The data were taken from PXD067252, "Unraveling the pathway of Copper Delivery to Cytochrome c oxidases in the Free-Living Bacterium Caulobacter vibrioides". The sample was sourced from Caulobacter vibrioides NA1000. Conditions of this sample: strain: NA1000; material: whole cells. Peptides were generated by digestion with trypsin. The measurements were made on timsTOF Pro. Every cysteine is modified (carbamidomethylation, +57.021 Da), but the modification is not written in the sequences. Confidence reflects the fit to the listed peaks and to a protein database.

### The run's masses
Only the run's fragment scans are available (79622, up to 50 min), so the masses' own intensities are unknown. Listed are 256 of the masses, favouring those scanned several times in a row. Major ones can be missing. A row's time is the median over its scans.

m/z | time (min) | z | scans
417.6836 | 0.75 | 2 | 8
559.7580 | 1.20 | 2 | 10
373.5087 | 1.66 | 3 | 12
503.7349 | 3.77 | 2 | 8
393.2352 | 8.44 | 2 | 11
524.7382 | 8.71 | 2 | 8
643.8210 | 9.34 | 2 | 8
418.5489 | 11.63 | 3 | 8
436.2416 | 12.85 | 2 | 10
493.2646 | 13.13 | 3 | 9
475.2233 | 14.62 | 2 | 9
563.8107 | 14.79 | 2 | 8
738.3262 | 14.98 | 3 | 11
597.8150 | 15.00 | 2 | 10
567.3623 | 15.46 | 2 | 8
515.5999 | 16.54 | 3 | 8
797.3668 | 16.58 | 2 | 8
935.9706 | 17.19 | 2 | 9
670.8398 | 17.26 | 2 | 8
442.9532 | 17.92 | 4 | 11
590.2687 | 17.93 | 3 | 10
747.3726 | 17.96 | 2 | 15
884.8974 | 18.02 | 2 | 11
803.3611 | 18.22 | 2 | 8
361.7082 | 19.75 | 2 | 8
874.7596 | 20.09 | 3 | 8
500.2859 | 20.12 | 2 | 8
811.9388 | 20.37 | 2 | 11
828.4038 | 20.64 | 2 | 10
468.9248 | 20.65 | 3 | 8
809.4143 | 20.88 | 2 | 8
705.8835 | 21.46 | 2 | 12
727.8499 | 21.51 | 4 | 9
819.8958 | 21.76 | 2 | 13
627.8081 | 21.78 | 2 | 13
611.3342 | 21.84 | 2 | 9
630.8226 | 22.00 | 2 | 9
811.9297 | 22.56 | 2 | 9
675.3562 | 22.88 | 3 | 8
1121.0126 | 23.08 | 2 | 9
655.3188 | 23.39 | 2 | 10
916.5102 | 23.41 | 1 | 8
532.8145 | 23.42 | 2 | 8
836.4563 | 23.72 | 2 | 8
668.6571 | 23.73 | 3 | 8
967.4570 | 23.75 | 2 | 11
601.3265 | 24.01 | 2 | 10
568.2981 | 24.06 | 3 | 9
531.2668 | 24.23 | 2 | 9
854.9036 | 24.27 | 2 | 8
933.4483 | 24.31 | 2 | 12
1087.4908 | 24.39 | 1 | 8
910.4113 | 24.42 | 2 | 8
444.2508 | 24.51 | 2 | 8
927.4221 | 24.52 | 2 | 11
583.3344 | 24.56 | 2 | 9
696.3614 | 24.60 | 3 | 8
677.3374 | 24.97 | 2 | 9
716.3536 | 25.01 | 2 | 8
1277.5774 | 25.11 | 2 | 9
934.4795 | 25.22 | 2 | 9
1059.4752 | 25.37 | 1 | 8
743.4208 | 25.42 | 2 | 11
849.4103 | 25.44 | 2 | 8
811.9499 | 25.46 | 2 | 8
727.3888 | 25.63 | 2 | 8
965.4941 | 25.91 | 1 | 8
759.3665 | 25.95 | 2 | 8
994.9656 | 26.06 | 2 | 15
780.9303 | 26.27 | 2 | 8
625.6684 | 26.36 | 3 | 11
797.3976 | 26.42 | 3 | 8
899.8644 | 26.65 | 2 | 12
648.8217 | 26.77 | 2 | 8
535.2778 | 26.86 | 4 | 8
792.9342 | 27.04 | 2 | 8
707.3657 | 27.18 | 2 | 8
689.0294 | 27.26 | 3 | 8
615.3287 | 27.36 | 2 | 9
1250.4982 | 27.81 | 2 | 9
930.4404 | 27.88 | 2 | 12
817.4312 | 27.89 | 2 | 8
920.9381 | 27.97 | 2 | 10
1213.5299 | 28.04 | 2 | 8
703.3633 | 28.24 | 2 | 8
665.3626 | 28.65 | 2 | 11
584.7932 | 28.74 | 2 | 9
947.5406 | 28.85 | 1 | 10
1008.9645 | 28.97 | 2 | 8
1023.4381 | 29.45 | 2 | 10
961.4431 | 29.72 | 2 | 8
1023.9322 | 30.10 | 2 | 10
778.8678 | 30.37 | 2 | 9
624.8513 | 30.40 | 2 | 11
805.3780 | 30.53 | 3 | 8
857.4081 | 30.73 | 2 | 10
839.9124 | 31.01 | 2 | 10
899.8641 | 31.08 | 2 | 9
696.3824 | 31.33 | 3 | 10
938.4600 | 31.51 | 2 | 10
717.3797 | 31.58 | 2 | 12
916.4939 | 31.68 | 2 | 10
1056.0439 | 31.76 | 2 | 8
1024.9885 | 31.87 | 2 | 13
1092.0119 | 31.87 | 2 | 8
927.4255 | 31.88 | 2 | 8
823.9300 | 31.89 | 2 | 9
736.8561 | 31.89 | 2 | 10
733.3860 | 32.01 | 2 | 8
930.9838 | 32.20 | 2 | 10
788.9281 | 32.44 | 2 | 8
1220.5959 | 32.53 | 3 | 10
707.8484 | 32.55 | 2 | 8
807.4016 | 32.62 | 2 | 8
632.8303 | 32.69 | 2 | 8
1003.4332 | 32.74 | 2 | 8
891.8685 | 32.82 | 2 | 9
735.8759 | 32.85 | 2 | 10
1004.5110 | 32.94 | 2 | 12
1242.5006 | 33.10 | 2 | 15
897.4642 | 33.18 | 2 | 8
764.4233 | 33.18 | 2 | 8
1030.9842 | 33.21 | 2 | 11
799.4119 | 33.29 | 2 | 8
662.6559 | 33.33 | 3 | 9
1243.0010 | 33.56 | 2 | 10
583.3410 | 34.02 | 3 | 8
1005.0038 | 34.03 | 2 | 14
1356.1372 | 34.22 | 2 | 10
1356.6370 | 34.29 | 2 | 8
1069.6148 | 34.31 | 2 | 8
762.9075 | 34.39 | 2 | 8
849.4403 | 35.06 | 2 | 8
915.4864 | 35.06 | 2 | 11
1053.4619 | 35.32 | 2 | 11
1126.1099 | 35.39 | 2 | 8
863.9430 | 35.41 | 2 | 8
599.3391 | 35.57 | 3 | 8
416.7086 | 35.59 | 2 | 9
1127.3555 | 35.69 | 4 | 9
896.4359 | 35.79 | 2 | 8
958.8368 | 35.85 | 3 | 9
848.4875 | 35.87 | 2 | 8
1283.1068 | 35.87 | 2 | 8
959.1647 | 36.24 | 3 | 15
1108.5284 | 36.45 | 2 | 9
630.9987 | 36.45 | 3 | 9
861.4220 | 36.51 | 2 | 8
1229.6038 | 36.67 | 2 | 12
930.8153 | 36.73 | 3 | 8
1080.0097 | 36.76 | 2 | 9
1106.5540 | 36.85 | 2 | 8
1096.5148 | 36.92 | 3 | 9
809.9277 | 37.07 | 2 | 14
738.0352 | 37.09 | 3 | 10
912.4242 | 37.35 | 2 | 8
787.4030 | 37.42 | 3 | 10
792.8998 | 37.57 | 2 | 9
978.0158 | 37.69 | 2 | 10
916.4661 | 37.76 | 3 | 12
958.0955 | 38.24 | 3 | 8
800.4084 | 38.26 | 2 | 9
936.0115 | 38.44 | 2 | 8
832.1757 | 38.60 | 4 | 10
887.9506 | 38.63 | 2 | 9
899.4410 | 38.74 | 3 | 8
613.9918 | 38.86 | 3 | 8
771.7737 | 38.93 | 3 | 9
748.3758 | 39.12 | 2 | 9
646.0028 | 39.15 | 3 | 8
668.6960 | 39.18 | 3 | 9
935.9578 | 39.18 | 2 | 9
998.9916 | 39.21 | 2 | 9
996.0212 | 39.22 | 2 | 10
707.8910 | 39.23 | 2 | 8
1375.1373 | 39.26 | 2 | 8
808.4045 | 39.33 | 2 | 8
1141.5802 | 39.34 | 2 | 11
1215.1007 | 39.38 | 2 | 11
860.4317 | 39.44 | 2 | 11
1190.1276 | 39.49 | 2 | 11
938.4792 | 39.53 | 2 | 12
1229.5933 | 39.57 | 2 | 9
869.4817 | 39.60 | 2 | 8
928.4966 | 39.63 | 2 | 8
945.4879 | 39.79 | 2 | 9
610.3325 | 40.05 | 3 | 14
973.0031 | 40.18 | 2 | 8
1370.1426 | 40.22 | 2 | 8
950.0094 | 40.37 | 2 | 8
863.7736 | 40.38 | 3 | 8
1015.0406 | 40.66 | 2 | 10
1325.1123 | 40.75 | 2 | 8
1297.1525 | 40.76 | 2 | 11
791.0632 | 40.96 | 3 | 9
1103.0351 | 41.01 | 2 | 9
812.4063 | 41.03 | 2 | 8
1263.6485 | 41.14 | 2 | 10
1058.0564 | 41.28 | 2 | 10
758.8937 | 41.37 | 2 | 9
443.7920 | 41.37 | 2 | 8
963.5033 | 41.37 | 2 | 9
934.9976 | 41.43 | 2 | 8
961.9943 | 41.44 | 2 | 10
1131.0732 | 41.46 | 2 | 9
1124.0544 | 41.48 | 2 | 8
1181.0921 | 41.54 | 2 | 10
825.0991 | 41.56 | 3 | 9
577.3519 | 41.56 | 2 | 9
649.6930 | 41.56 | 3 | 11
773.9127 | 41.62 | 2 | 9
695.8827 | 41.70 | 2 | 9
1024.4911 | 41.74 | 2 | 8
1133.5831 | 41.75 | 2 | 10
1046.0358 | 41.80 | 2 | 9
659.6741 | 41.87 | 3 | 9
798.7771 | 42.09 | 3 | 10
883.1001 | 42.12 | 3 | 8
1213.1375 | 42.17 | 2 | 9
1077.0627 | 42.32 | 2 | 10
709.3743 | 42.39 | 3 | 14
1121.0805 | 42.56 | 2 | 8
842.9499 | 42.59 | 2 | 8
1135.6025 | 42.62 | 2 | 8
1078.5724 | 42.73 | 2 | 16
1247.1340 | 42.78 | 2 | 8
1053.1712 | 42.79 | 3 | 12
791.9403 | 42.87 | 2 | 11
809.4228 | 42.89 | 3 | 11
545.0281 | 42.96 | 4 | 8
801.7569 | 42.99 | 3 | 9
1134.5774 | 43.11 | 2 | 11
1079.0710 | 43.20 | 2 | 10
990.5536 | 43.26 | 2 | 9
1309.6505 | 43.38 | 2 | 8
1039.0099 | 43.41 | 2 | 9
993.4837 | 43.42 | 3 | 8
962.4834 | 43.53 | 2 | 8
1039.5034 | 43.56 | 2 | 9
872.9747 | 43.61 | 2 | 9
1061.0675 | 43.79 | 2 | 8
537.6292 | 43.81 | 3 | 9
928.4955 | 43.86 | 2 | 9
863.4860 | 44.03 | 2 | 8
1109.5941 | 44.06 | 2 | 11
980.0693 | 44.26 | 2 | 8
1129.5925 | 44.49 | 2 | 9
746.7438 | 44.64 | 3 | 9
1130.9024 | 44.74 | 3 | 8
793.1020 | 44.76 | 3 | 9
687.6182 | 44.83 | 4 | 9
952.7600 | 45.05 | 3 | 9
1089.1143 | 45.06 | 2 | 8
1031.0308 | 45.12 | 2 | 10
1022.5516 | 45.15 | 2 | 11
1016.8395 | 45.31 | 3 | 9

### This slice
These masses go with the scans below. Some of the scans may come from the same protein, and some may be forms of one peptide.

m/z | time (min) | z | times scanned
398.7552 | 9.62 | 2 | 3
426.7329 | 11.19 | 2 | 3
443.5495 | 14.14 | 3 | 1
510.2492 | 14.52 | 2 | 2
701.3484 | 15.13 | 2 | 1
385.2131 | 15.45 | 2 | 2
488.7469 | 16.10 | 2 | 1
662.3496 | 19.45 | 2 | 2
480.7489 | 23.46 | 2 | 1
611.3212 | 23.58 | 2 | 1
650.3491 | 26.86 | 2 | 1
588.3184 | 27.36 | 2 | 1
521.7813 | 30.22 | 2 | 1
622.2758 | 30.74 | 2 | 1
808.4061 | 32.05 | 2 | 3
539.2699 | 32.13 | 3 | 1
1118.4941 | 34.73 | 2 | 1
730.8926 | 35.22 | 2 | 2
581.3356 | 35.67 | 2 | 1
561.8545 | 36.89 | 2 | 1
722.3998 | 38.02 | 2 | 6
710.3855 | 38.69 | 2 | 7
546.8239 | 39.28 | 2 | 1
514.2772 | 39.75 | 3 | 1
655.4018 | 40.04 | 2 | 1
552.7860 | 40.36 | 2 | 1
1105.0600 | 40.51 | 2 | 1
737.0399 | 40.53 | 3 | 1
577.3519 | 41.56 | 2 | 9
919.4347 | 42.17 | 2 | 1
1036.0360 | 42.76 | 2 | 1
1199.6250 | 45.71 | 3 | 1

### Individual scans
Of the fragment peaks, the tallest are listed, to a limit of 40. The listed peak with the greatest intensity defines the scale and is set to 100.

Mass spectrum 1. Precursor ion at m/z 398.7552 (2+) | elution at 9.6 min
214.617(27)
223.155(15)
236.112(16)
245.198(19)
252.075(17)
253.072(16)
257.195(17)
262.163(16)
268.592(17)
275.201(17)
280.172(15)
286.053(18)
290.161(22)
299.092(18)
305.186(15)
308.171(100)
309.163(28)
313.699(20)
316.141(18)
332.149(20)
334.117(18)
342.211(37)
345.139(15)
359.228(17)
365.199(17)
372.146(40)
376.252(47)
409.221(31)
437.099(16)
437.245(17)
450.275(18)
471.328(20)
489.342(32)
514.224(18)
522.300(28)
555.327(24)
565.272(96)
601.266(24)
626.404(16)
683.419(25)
Labelled peaks: 376.252 = y3 +TKK, 489.342 = y4 +I, 626.404 = y5 +H, 313.699 = y5^2, 683.419 = y6 +G, 342.211 = y6^2, 308.171 = b3 +LGH, 522.300 = b5 +IT, 257.195 = y2-18, 359.228 = y3-17, 471.328 = y4-18, 305.186 = y5-17^2, 290.161 = b3-18, 280.172 = a3
Best hit: LGHITKK [99%]

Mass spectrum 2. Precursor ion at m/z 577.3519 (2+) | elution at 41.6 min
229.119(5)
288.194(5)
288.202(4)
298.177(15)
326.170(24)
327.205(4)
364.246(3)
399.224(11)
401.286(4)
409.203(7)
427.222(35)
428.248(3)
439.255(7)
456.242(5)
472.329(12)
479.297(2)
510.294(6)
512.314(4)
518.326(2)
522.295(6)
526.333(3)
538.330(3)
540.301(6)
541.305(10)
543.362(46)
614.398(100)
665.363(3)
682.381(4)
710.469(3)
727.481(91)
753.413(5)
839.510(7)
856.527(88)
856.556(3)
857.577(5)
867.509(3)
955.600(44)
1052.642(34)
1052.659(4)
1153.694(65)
Labelled peaks: 288.202 = y2 +IR, 401.286 = y3 +L, 472.329 = y4 +A, 543.362 = y5 +A, 614.398 = y6 +A, 727.481 = y7 +I, 364.246 = y7^2, 856.527 = y8 +E, 955.600 = y9 +V, 1052.642 = y10 +P, 298.177 = b3 +TPV, 427.222 = b4 +E, 540.301 = b5 +I, 682.381 = b7 +AA, 753.413 = b8 +A, 526.333 = y5-17, 710.469 = y7-17, 839.510 = y8-17, 409.203 = b4-18, 522.295 = b5-18, 399.224 = a4, 1153.694 = prec, 229.119 = int VE, 326.170 = int PVE, 327.205 = int IAAA, 439.255 = int PVEI, 510.294 = int PVEIA
Best hit: TPVEIAAALIR [99%]

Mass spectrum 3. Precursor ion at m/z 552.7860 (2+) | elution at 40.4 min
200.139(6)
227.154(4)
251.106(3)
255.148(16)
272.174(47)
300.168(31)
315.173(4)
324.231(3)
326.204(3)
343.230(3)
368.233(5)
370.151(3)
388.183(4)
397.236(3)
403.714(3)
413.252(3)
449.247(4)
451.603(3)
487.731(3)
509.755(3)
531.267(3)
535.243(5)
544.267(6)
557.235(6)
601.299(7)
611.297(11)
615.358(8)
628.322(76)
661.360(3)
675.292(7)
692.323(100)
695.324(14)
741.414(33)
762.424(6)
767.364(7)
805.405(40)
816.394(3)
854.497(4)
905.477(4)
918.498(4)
Labelled peaks: 692.323 = y5, 805.405 = y6 +I, 918.498 = y7 +L, 300.168 = b2 +WL, 413.252 = b3 +I, 531.267 = y4-64, 628.322 = y5-64, 675.292 = y5-17, 854.497 = y7-64, 272.174 = a2, 544.267 = prec-17^2, 324.231 = int LIP
Best hit: WLIPM[Oxidation]ICR [85%]

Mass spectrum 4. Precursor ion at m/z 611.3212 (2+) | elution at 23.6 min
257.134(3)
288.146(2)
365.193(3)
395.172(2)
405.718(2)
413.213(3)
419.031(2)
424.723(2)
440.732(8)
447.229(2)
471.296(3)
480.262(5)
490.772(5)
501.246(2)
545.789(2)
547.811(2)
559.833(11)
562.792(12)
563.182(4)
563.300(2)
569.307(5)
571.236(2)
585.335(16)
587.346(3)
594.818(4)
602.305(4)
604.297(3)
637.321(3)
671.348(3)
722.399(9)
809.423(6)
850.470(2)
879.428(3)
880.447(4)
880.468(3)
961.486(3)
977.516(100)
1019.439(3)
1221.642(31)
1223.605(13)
Labelled peaks: 585.335 = y5, 722.399 = y6 +H, 809.423 = y7 +S, 880.468 = y8 +A, 440.732 = y8^2, 977.516 = y9 +P, 562.792 = y10^2 +F, 413.213 = b4, 637.321 = b6 +SH, 480.262 = y9-18^2, 1221.642 = prec
Best hit: PFPASHPALER [99%]

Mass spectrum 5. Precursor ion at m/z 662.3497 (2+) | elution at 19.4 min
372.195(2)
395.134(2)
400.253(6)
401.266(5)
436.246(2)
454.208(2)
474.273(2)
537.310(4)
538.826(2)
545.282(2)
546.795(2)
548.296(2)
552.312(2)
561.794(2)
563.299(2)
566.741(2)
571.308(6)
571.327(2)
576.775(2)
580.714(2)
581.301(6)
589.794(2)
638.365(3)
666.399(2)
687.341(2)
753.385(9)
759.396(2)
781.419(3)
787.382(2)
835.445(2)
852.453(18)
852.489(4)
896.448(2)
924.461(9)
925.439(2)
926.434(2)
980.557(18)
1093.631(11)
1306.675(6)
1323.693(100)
Labelled peaks: 400.253 = y4, 537.310 = y5 +H, 638.365 = y6 +T, 753.385 = y7 +D, 852.453 = y8 +V, 980.557 = y9 +K, 1093.631 = y10 +I, 571.308 = b5, 787.382 = b7 +DT, 454.208 = b8-17^2
Best hit: DDIKVDTHPVGK [99%]

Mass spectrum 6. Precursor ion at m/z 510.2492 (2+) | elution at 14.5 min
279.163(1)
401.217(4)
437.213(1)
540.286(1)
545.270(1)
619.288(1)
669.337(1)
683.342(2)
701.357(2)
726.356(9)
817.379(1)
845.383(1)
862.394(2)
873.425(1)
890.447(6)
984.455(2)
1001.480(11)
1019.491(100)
Labelled peaks: 401.217 = y3 +PER, 279.163 = y4^2 +R, 890.447 = y7 +FGE, 619.288 = b5, 845.383 = b7 +PE, 540.286 = y4-17, 669.337 = y5-17, 726.356 = y6-17, 873.425 = y7-17, 437.213 = y7-17^2, 1019.491 = prec
Best hit: EFGERPER [99%]

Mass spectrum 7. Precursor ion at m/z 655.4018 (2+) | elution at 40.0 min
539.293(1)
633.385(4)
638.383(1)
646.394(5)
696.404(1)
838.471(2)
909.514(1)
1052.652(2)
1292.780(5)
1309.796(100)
Compared with scan 2, this peptide measures about 156.10 Da heavier. The peaks in common include scan 2's y10. Moved by the same mass: that scan's b5 to 696.404 (b6 here), b7 to 838.471 (b8 here), b8 to 909.514 (b9 here).
Labelled peaks: 1052.652 = y10, 696.404 = b6, 838.471 = b8 +AA, 909.514 = b9 +A, 646.394 = prec-18^2, 1309.796 = prec
Best hit: RTPVEIAAALIR [90%]

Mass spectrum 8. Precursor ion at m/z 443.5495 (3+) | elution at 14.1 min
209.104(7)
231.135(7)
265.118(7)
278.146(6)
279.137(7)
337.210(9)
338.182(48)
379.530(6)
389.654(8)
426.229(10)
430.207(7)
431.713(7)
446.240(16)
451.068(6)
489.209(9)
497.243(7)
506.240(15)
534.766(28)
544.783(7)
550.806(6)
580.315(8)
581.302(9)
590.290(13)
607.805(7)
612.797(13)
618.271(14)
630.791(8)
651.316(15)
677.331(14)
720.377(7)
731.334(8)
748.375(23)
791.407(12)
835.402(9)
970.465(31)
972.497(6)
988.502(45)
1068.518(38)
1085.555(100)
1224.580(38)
Labelled peaks: 338.182 = y2 +YR, 580.315 = y4 +IE, 426.229 = y6^2 +RD, 988.502 = y7 +H, 1085.555 = y8 +P, 607.805 = y9^2 +E, 431.713 = b7^2, 677.331 = y5-18, 1068.518 = y8-17, 534.766 = y8-17^2, 731.334 = b6-18, 748.375 = int PHRDIE
Best hit: NEPHRDIEYR [99%]

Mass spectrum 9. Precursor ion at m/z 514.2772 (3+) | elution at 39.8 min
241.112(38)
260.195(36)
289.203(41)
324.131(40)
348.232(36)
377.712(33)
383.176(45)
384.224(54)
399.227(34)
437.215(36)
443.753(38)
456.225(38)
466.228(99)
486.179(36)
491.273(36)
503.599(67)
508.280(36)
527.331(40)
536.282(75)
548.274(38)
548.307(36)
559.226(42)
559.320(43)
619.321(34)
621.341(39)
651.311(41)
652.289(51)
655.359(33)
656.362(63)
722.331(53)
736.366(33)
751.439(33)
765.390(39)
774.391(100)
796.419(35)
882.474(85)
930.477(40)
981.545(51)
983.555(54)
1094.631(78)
Labelled peaks: 260.195 = y2 +IK, 384.224 = y7^2, 882.474 = y8 +D, 981.545 = y9 +V, 491.273 = y9^2, 1094.631 = y10 +L, 621.341 = y11^2 +F, 774.391 = b7, 508.280 = prec-18^3, 324.131 = int DAH, 399.227 = int LVDA, 437.215 = int DAHI
Best hit: APMFLVDAHIDAIK [90%]

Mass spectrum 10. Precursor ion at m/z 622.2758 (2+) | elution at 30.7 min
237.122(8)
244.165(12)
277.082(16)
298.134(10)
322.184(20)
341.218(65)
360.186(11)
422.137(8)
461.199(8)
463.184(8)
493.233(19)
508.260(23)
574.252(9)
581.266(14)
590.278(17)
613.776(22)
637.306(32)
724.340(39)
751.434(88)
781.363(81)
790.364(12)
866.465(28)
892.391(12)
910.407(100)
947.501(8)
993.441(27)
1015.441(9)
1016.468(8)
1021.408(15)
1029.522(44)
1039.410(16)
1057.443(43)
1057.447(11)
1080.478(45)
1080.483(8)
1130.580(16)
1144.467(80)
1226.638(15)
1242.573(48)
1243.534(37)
Labelled peaks: 322.184 = y2 +FR, 508.260 = y3 +W, 637.306 = y4 +E, 724.340 = y5 +S, 781.363 = y6 +G, 910.407 = y7 +E, 1057.443 = y8 +M[Oxidation], 1144.467 = y9 +S, 463.184 = b4, 892.391 = y7-18, 993.441 = y8-64, 1039.410 = y8-18, 1080.478 = y9-64, 1243.534 = prec, 277.082 = int M[Oxidation]E
Best hit: VSM[Oxidation]EGSEWFR [99%]
Looks chimeric with: LTYDPEALPPK/2 at m/z 622.33, with 244.165 = y2, 341.218 = y3, 590.278 = b5, 751.434 = y7, 790.364 = b7, 866.465 = y8, 1029.522 = y9

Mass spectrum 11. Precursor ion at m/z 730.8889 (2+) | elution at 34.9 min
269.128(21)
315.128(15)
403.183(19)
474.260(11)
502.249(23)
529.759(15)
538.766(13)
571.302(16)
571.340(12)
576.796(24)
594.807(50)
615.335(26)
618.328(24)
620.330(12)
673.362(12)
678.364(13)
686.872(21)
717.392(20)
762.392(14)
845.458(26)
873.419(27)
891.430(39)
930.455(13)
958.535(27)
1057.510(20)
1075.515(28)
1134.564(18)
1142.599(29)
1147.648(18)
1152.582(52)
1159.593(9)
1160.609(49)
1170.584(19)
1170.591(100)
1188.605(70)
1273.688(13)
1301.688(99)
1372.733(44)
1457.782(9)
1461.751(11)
Labelled peaks: 618.328 = y5, 717.392 = y6 +V, 845.458 = y7 +Q, 958.535 = y8 +I, 403.183 = b4, 502.249 = b5 +V, 615.335 = b6 +I, 620.330 = y11-18^2
Best hit: TTAEVIQVPNM[Oxidation]LK via the M+1 peak [65%]

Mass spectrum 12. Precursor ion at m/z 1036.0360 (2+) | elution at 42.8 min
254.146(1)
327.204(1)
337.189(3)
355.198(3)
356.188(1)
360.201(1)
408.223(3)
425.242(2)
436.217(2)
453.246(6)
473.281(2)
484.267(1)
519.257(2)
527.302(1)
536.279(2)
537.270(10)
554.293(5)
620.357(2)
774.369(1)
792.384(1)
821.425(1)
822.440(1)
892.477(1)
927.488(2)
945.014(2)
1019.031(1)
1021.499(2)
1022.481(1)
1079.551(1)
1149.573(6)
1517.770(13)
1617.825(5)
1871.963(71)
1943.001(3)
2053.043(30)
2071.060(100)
Labelled peaks: 360.201 = y3 +NAR, 473.281 = y4 +L, 620.357 = y5 +F, 821.425 = y7 +SN, 892.477 = y8 +A, 1021.499 = y9 +E, 1149.573 = y10 +Q, 1517.770 = y14, 1871.963 = y18, 1943.001 = y19 +A, 453.246 = b5, 554.293 = b6 +T, 927.488 = y18-18^2, 436.217 = b5-17, 536.279 = b6-18, 537.270 = b6-17, 792.384 = b9-17, 2071.060 = prec, 355.198 = int PGVT
Best hit: QAPGVTPSALQEASNFLNAR [99%]

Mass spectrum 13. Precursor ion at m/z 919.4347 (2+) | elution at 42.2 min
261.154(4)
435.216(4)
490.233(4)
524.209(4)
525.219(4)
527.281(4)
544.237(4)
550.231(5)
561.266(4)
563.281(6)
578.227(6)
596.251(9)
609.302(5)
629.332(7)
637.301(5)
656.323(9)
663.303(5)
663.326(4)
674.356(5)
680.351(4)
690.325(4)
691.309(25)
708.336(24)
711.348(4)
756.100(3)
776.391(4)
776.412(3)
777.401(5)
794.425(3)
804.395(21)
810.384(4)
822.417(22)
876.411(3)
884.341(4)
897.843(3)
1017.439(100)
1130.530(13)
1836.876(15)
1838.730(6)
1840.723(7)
Labelled peaks: 1017.439 = y8, 1130.530 = y9 +L, 810.384 = y13^2, 708.336 = b6, 578.227 = b5-17, 690.325 = b6-18, 691.309 = b6-17, 804.395 = b7-17, 490.233 = int FDNL
Best hit: AFFDNLLPENDQMQR [60%]

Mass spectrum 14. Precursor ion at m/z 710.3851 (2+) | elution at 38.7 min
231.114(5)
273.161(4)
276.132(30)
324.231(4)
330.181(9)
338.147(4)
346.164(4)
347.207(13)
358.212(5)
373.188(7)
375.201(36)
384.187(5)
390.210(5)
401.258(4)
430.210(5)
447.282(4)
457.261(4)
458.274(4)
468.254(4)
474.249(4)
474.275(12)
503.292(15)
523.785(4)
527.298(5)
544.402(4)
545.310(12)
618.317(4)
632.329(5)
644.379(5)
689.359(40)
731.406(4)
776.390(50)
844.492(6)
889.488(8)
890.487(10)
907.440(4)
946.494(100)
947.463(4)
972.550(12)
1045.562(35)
Labelled peaks: 390.210 = y3 +SQR, 503.292 = y4 +L, 632.329 = y5 +E, 689.359 = y6 +G, 776.390 = y7 +S, 889.488 = y8 +L, 946.494 = y9 +G, 1045.562 = y10 +V, 276.132 = b3 +GFA, 375.201 = b4 +V, 474.275 = b5 +V, 644.379 = b7 +GL, 731.406 = b8 +S, 373.188 = y3-17, 347.207 = a4, 890.487 = y8 iso1
Best hit: GFAVVGLSGELSQR [99%]

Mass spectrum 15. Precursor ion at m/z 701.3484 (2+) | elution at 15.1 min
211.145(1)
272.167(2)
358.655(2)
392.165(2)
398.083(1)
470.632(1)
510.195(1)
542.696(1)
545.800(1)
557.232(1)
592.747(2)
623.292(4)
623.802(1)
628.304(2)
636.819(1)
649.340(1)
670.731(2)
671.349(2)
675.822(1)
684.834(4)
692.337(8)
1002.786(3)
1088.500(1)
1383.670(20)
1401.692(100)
Labelled peaks: 272.167 = y2 +PR, 636.819 = y10^2, 628.304 = y10-17^2, 692.337 = prec-18^2, 1401.692 = prec
Best hit: EFGERPEREPR [60%]

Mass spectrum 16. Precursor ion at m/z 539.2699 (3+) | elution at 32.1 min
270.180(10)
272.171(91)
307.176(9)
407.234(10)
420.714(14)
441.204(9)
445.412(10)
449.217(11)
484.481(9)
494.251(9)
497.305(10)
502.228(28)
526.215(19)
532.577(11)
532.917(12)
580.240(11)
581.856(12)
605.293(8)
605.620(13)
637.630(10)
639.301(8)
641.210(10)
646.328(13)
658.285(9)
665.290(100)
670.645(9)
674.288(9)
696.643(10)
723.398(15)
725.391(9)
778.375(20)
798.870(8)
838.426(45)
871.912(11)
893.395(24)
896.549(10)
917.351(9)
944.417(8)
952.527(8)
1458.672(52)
Labelled peaks: 272.171 = y2 +PR, 502.228 = y4 +DD, 665.290 = y5 +Y, 778.375 = y6 +I, 893.395 = y7 +D, 497.305 = b5, 723.398 = b7 +PE, 838.426 = b8 +D, 526.215 = int PSPED
Best hit: AKLPSPEDIYDDPR [90%]

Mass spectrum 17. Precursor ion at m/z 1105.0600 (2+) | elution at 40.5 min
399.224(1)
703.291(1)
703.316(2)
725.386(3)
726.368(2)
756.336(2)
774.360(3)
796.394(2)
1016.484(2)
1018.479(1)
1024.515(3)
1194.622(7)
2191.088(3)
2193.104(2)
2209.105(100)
Labelled peaks: 796.394 = y8, 1024.515 = y10 +LD, 1194.622 = y12 +GL, 703.316 = b6, 774.360 = b7 +A, 756.336 = b7-18, 2209.105 = prec
Best hit: NTMQDLAQLGLLDAPHTSAGR [90%]

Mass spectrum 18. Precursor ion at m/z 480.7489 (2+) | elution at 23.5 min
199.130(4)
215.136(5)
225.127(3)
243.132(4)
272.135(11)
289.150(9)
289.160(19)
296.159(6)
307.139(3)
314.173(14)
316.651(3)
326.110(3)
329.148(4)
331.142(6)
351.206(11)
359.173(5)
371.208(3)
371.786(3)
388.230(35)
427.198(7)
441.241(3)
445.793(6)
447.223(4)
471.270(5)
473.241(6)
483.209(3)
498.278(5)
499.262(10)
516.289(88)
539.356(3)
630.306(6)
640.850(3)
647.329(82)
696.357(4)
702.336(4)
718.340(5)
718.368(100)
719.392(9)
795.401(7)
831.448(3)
Labelled peaks: 289.160 = y2 +NR, 388.230 = y3 +V, 516.289 = y4 +Q, 647.329 = y5 +M, 718.368 = y6 +A, 831.448 = y7 +L, 243.132 = b2 +EL, 314.173 = b3 +A, 272.135 = y2-17, 371.208 = y3-17, 498.278 = y4-18, 499.262 = y4-17, 630.306 = y5-17, 225.127 = b2-18, 296.159 = b3-18, 427.198 = b4-18, 215.136 = a2, 331.142 = int AMQ, 359.173 = int MQV
Best hit: ELAMQVNR [99%]

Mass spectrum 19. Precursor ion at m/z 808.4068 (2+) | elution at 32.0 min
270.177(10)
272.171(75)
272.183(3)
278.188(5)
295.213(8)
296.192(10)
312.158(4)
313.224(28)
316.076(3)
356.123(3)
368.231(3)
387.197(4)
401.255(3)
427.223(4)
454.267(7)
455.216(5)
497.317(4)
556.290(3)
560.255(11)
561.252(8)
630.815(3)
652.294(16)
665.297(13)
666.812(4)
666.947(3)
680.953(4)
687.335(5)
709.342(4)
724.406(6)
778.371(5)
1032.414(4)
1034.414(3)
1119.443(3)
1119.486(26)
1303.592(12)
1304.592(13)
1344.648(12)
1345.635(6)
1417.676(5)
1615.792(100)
The same neutral mass as scan 16, in a different charge state and at about the same time. Shared peaks include scan 16's b5, y2, y5 and y6.
Labelled peaks: 272.171 = y2 +PR, 387.197 = y3 +D, 665.297 = y5 +YD, 778.371 = y6 +I, 1119.486 = y9 +PED, 560.255 = y9^2, 1303.592 = y11 +PS, 652.294 = y11^2, 313.224 = b3 +AKL, 497.317 = b5 +PS, 1344.648 = b12, 295.213 = b3-18, 296.192 = b3-17, 1615.792 = prec, 455.216 = int PEDI, 1304.592 = y11 iso1
Best hit: AKLPSPEDIYDDPR [90%]

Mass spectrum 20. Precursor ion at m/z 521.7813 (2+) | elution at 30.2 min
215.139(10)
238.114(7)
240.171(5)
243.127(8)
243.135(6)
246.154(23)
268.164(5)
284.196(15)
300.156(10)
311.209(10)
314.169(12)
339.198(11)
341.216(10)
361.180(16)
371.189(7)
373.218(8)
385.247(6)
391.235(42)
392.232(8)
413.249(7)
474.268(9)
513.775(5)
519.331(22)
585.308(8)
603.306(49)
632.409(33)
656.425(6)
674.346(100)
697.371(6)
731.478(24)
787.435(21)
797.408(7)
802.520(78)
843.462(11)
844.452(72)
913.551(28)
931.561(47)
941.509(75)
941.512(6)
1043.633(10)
Labelled peaks: 246.154 = y2 +AR, 361.180 = y3 +D, 474.268 = y4 +L, 603.306 = y5 +E, 674.346 = y6 +A, 787.435 = y7 +L, 844.452 = y8 +G, 941.509 = y9 +P, 797.408 = b8, 585.308 = y5-18, 238.114 = b3-18, 215.139 = int EL-28, 243.135 = int EL, 268.164 = int PGL, 300.156 = int LDA, 314.169 = int LAE
Best hit: TPGLAELDAR [99%]

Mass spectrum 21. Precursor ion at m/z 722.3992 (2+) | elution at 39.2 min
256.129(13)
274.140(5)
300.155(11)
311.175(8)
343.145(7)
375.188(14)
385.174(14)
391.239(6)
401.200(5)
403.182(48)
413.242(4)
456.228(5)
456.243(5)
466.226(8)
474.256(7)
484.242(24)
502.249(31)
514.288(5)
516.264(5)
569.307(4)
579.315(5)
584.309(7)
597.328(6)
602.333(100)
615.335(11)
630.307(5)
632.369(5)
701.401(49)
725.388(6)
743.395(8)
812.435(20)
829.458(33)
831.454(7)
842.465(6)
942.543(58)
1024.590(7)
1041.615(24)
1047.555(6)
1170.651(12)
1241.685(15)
Labelled peaks: 391.239 = y3 +MLK, 602.333 = y5 +PN, 701.401 = y6 +V, 829.458 = y7 +Q, 942.543 = y8 +I, 1041.615 = y9 +V, 1170.651 = y10 +E, 1241.685 = y11 +A, 274.140 = b3 +TTA, 403.182 = b4 +E, 502.249 = b5 +V, 615.335 = b6 +I, 743.395 = b7 +Q, 842.465 = b8 +V, 812.435 = y7-17, 1024.590 = y9-17, 256.129 = b3-18, 385.174 = b4-18, 484.242 = b5-18, 597.328 = b6-18, 725.388 = b7-18, 375.188 = a4, 474.256 = a5, 300.155 = int AEV, 343.145 = int PNM, 401.200 = int TAEV, 413.242 = int AEVI, 456.228 = int PNML
Best hit: TTAEVIQVPNMLK [99%]

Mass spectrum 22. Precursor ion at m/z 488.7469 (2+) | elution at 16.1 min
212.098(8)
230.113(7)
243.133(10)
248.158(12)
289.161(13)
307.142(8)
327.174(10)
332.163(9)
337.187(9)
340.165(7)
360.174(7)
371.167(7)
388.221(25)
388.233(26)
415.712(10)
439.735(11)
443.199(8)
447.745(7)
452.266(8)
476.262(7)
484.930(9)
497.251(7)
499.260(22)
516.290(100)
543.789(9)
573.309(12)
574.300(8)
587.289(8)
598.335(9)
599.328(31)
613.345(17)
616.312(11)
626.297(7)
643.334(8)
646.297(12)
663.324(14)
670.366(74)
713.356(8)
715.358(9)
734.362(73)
Compared with scan 18, this peptide measures about 16.00 Da heavier. The peaks in common include that scan's b2, y2, y3 and y4. Moved by the same mass: scan 18's y5 to 663.324, y6 to 734.362.
Labelled peaks: 289.161 = y2 +NR, 388.233 = y3 +V, 516.290 = y4 +Q, 663.324 = y5 +M[Oxidation], 332.163 = y5^2, 734.362 = y6 +A, 243.133 = b2 +EL, 499.260 = y4-17, 599.328 = y5-64, 646.297 = y5-17, 670.366 = y6-64, 415.712 = y7-17^2, 443.199 = b4-18
Best hit: ELAM[Oxidation]QVNR [99%]

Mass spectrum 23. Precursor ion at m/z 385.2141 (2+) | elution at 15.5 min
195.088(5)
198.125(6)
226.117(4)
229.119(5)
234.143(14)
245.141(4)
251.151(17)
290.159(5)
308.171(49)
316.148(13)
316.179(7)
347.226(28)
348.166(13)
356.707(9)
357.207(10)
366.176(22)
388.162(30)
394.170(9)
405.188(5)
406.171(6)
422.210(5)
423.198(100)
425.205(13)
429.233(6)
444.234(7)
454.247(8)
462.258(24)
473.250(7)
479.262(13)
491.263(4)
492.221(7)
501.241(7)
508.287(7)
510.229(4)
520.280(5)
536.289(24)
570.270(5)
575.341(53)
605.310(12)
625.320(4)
Labelled peaks: 234.143 = y2 +SK, 347.226 = y3 +L, 462.258 = y4 +D, 575.341 = y5 +L, 356.707 = y6^2 +H, 195.088 = b2 +GH, 308.171 = b3 +L, 423.198 = b4 +D, 536.289 = b5 +L, 290.159 = b3-18, 405.188 = b4-18, 605.310 = b6-18, 508.287 = a5, 229.119 = int LD, 251.151 = int HL, 316.148 = int DLS, 366.176 = int HLD, 429.233 = int LDLS, 479.262 = int HLDL
Best hit: GHLDLSK [99%]

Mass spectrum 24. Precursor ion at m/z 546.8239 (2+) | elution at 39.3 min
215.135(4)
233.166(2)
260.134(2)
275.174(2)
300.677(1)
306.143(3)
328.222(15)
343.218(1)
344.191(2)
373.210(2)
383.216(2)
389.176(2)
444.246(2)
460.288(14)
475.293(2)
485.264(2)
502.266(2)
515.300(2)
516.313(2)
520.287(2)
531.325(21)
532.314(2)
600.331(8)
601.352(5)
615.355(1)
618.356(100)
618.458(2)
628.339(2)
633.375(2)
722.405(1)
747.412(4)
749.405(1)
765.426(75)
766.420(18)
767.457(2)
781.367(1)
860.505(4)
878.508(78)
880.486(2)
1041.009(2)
Labelled peaks: 460.288 = y4, 531.325 = y5 +A, 618.356 = y6 +S, 765.426 = y7 +F, 383.216 = y7^2, 878.508 = y8 +L, 328.222 = b3 +TLL, 475.293 = b4 +F, 300.677 = y6-18^2, 747.412 = y7-18, 860.505 = y8-18, 615.355 = b6-18, 306.143 = int FSA, 373.210 = int SATL
Best hit: TLLFSATLAR [99%]

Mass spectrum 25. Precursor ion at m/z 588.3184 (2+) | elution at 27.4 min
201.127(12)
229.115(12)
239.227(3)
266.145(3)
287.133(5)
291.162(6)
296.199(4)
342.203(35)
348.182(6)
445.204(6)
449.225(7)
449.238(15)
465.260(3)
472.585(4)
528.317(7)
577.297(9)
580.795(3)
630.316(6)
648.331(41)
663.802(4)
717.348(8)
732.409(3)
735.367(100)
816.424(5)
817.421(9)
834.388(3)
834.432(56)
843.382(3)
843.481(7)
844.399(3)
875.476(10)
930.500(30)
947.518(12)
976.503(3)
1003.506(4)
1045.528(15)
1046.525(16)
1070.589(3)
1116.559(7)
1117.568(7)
Labelled peaks: 291.162 = y3 +SGK, 348.182 = y4 +G, 449.238 = y5 +T, 577.297 = y6 +Q, 648.331 = y7 +A, 735.367 = y8 +S, 834.432 = y9 +V, 947.518 = y10 +L, 229.115 = b2 +DL, 342.203 = b3 +L, 630.316 = y7-18, 717.348 = y8-18, 816.424 = y9-18, 817.421 = y9-17, 930.500 = y10-17, 465.260 = y10-18^2, 201.127 = a2, 287.133 = int SAQ
Best hit: DLLVSAQTGSGK [99%]

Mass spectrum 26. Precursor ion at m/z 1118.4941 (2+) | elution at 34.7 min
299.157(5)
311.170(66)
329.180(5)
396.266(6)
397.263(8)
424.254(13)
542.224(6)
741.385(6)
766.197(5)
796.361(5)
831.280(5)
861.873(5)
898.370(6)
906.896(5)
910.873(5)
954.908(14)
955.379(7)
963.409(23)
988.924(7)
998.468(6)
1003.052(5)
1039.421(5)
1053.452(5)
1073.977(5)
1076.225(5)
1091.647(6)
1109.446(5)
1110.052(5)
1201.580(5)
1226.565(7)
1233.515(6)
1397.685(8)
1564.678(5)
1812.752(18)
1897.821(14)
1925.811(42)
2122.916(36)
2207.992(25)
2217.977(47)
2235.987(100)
Labelled peaks: no assignments
Best hit: no confident match

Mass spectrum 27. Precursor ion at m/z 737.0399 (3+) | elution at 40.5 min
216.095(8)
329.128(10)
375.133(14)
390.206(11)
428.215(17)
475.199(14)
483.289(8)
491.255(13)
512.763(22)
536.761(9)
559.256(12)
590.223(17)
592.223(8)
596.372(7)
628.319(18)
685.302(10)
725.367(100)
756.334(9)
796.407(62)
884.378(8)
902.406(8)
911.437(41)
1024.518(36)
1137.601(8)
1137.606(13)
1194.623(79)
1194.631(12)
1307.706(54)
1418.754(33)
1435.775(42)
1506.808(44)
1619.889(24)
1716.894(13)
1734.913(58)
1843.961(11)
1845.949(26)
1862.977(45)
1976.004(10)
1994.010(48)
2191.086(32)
The same neutral mass as scan 17, at another charge and at about the same time. The peaks in common include that scan's y8, y10 and y12.
Labelled peaks: 390.206 = y4, 491.255 = y5 +T, 628.319 = y6 +H, 725.367 = y7 +P, 796.407 = y8 +A, 911.437 = y9 +D, 1024.518 = y10 +L, 512.763 = y10^2, 1137.601 = y11 +L, 1194.623 = y12 +G, 1307.706 = y13 +L, 1435.775 = y14 +Q, 1506.808 = y15 +A, 1619.889 = y16 +L, 1734.913 = y17 +D, 1862.977 = y18 +Q, 1994.010 = y19 +M, 216.095 = b2 +NT, 475.199 = b4 +MQ, 590.223 = b5 +D, 902.406 = b8 +LAQ, 1418.754 = y14-17, 1716.894 = y17-18, 1845.949 = y18-17, 1976.004 = y19-18, 329.128 = b3-18, 685.302 = b6-18, 756.334 = b7-18, 375.133 = int MQD, 428.215 = int QDLA
Best hit: NTMQDLAQLGLLDAPHTSAGR [99%]

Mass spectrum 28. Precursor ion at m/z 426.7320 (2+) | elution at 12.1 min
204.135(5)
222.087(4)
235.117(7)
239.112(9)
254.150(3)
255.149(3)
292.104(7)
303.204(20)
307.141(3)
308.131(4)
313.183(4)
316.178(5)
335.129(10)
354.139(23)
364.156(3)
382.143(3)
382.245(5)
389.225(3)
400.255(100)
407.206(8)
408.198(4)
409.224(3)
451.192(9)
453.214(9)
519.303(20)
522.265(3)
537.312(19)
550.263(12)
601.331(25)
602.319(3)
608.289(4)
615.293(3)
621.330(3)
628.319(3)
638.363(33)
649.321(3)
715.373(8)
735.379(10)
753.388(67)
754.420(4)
Compared with scan 5, the neutral mass is about 471.24 Da lighter. Shared peaks include that scan's y4, y5, y6 and y7.
Labelled peaks: 204.135 = y2 +GK, 303.204 = y3 +V, 400.255 = y4 +P, 537.312 = y5 +H, 638.363 = y6 +T, 753.388 = y7 +D, 453.214 = b4, 550.263 = b5 +P, 649.321 = b6 +V, 382.245 = y4-18, 621.330 = y6-17, 735.379 = y7-18, 522.265 = a5, 235.117 = int HP, 239.112 = int TH, 254.150 = int PVG, 354.139 = int DTH, 451.192 = int DTHP
Best hit: VDTHPVGK [99%]

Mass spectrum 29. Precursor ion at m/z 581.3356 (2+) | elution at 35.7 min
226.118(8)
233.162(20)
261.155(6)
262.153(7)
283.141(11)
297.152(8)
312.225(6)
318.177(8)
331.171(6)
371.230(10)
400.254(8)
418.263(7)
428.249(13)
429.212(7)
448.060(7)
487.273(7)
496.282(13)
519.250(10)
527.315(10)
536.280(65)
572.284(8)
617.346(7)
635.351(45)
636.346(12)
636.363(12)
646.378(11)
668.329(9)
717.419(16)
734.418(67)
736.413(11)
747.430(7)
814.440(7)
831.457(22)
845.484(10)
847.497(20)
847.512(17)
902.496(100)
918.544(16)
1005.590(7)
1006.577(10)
Labelled peaks: 536.280 = y4, 635.351 = y5 +V, 318.177 = y5^2, 734.418 = y6 +V, 847.497 = y7 +L, 918.544 = y8 +A, 428.249 = b5, 527.315 = b6 +V, 519.250 = y4-17, 617.346 = y5-18, 226.118 = b3-18, 297.152 = b4-18, 400.254 = a5, 312.225 = int LVV, 371.230 = int VSAL
Best hit: GVSALVVPYTR [99%]

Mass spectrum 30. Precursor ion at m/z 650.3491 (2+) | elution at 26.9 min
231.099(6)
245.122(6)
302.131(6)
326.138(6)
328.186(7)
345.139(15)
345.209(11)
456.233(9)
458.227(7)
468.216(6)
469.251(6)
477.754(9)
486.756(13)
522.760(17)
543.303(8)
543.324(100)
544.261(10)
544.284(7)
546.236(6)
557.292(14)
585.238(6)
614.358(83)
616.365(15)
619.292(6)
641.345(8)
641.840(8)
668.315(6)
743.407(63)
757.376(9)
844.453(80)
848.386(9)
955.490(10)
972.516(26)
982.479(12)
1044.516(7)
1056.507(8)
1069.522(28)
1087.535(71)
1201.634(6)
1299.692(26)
Labelled peaks: 543.324 = y5, 614.358 = y6 +A, 743.407 = y7 +E, 844.453 = y8 +T, 972.516 = y9 +Q, 486.756 = y9^2, 1087.535 = y10 +D, 328.186 = b3 +VLD, 557.292 = b5 +QT, 757.376 = b7 +EA, 245.122 = y2-17, 955.490 = y9-17, 477.754 = y9-18^2, 1069.522 = y10-18, 668.315 = b6-18, 641.345 = prec-18^2, 641.840 = prec-17^2, 1299.692 = prec, 231.099 = int TE, 345.139 = int DQT, 458.227 = int LDQT
Best hit: VLDQTEAPALSR [99%]

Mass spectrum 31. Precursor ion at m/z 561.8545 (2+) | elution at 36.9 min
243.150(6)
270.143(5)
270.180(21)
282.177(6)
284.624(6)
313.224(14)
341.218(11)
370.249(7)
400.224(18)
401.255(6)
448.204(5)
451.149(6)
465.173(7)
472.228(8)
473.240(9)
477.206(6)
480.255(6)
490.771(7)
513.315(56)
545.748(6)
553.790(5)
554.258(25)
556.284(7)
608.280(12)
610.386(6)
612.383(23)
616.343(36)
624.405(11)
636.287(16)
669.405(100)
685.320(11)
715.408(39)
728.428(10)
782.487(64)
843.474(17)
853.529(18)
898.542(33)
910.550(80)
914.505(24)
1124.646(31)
Labelled peaks: 400.224 = y4, 513.315 = y5 +I, 612.383 = y6 +V, 669.405 = y7 +G, 782.487 = y8 +I, 853.529 = y9 +A, 910.550 = y10 +G, 270.180 = b3 +VLG, 341.218 = b4 +A, 610.386 = b7 +IGV, 313.224 = a4
Best hit: VLGAIGVIGPAR [99%]

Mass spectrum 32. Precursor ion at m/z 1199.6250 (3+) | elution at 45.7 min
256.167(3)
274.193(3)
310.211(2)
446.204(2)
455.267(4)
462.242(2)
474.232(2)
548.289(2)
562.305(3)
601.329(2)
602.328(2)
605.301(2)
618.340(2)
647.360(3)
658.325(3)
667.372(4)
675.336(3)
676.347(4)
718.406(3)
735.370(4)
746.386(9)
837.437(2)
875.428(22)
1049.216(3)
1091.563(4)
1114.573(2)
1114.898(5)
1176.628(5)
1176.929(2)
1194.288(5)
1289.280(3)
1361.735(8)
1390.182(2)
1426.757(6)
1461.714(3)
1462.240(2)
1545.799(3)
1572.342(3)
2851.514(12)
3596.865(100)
Labelled peaks: 735.370 = y8, 1361.735 = y28^2, 2851.514 = y29 +E, 1114.573 = y34^3, 256.167 = b3 +ALA, 455.267 = b5 +AQ, 675.336 = b7 +GY, 746.386 = b8 +A, 875.428 = b9 +E, 1091.563 = y23-18^2, 658.325 = b7-17, 647.360 = a7, 3596.865 = prec, 1114.898 = y34^3 iso1
Best hit: ALAAQGYAEPTPVQAAVLAADAADRDLLVSAQTGSGK [60%]

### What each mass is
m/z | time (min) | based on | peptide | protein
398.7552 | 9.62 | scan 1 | LGHITKK | DEAD-box RNA helicase-like protein (A0A0H3C896)
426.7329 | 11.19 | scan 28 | VDTHPVGK | Hpt domain-containing protein (A0A0H3C6Y4)
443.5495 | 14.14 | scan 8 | NEPHRDIEYR | DEAD-box RNA helicase-like protein (A0A0H3C896)
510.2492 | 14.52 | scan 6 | EFGERPER | DEAD-box RNA helicase-like protein (A0A0H3C896)
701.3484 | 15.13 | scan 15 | EFGERPEREPR (uncertain) | DEAD-box RNA helicase-like protein (A0A0H3C896), if the peptide is right
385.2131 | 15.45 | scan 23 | GHLDLSK | DEAD-box RNA helicase-like protein (A0A0H3C896)
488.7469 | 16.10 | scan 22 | ELAM[Oxidation]QVNR | DEAD-box RNA helicase-like protein (A0A0H3C896)
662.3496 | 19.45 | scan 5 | DDIKVDTHPVGK | Hpt domain-containing protein (A0A0H3C6Y4)
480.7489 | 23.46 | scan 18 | ELAMQVNR | DEAD-box RNA helicase-like protein (A0A0H3C896)
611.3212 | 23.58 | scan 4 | PFPASHPALER | DEAD-box RNA helicase-like protein (A0A0H3C896)
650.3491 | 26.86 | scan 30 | VLDQTEAPALSR | HipA-related phosphatidylinositol 3/4-kinase (A0A0H3CA27)
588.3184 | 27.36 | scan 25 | DLLVSAQTGSGK | DEAD-box RNA helicase-like protein (A0A0H3C896)
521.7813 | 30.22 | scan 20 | TPGLAELDAR | hrcA
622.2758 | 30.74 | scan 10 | VSM[Oxidation]EGSEWFR | DEAD-box RNA helicase-like protein (A0A0H3C896)
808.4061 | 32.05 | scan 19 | AKLPSPEDIYDDPR | DEAD-box RNA helicase-like protein (A0A0H3C896)
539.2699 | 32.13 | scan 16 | AKLPSPEDIYDDPR | DEAD-box RNA helicase-like protein (A0A0H3C896)
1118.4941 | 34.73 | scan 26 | unassigned | -
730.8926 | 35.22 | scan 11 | TTAEVIQVPNM[Oxidation]LK via the M+1 peak (uncertain) | Hpt domain-containing protein (A0A0H3C6Y4), if the peptide is right
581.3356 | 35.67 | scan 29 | GVSALVVPYTR | DEAD-box RNA helicase-like protein (A0A0H3C896)
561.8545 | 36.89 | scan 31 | VLGAIGVIGPAR | hrcA
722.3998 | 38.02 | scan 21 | TTAEVIQVPNMLK | Hpt domain-containing protein (A0A0H3C6Y4)
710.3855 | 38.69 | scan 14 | GFAVVGLSGELSQR | DEAD-box RNA helicase-like protein (A0A0H3C896)
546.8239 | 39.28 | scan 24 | TLLFSATLAR | DEAD-box RNA helicase-like protein (A0A0H3C896)
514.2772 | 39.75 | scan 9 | APMFLVDAHIDAIK | Hpt domain-containing protein (A0A0H3C6Y4)
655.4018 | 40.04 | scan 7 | RTPVEIAAALIR | DEAD-box RNA helicase-like protein (A0A0H3C896)
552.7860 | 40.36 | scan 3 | WLIPM[Oxidation]ICR | DEAD-box RNA helicase-like protein (A0A0H3C896)
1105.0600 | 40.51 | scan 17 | NTMQDLAQLGLLDAPHTSAGR | hrcA
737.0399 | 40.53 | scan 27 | NTMQDLAQLGLLDAPHTSAGR | hrcA
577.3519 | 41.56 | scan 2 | TPVEIAAALIR | DEAD-box RNA helicase-like protein (A0A0H3C896)
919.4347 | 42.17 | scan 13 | AFFDNLLPENDQMQR (uncertain) | HipA-related phosphatidylinositol 3/4-kinase (A0A0H3CA27), if the peptide is right
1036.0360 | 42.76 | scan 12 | QAPGVTPSALQEASNFLNAR | hrcA
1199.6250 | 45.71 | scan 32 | ALAAQGYAEPTPVQAAVLAADAADRDLLVSAQTGSGK (uncertain) | DEAD-box RNA helicase-like protein (A0A0H3C896), if the peptide is right

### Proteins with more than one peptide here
- Scans 1, 2, 3, 4, 6, 7, 8, 10, 14, 16, 18, 19, 22, 23, 24, 25 and 29: 15 peptides of DEAD-box RNA helicase-like protein (CCNA_01546, A0A0H3C896). These scans cover residues 2-12, 38-49, 84-91, 141-147, 181-190, 212-221, 267-280, 341-351, 410-421, 425-438, 455-462, 466-475 and 488-502 of its 741 residues. Scans 15 and 32 may belong here too.
- Scans 5, 9, 21 and 28: 4 peptides of Hpt domain-containing protein (CCNA_01278, A0A0H3C6Y4). These scans cover residues 5-17, 115-128 and 133-144 of its 162 residues. Scan 11 may belong here too.
- Scans 12, 17, 20, 27 and 31: 4 peptides of Heat-inducible transcription repressor HrcA (hrcA, B8GXP3). These scans cover residues 12-21, 59-79, 179-198 and 324-335 of its 358 residues.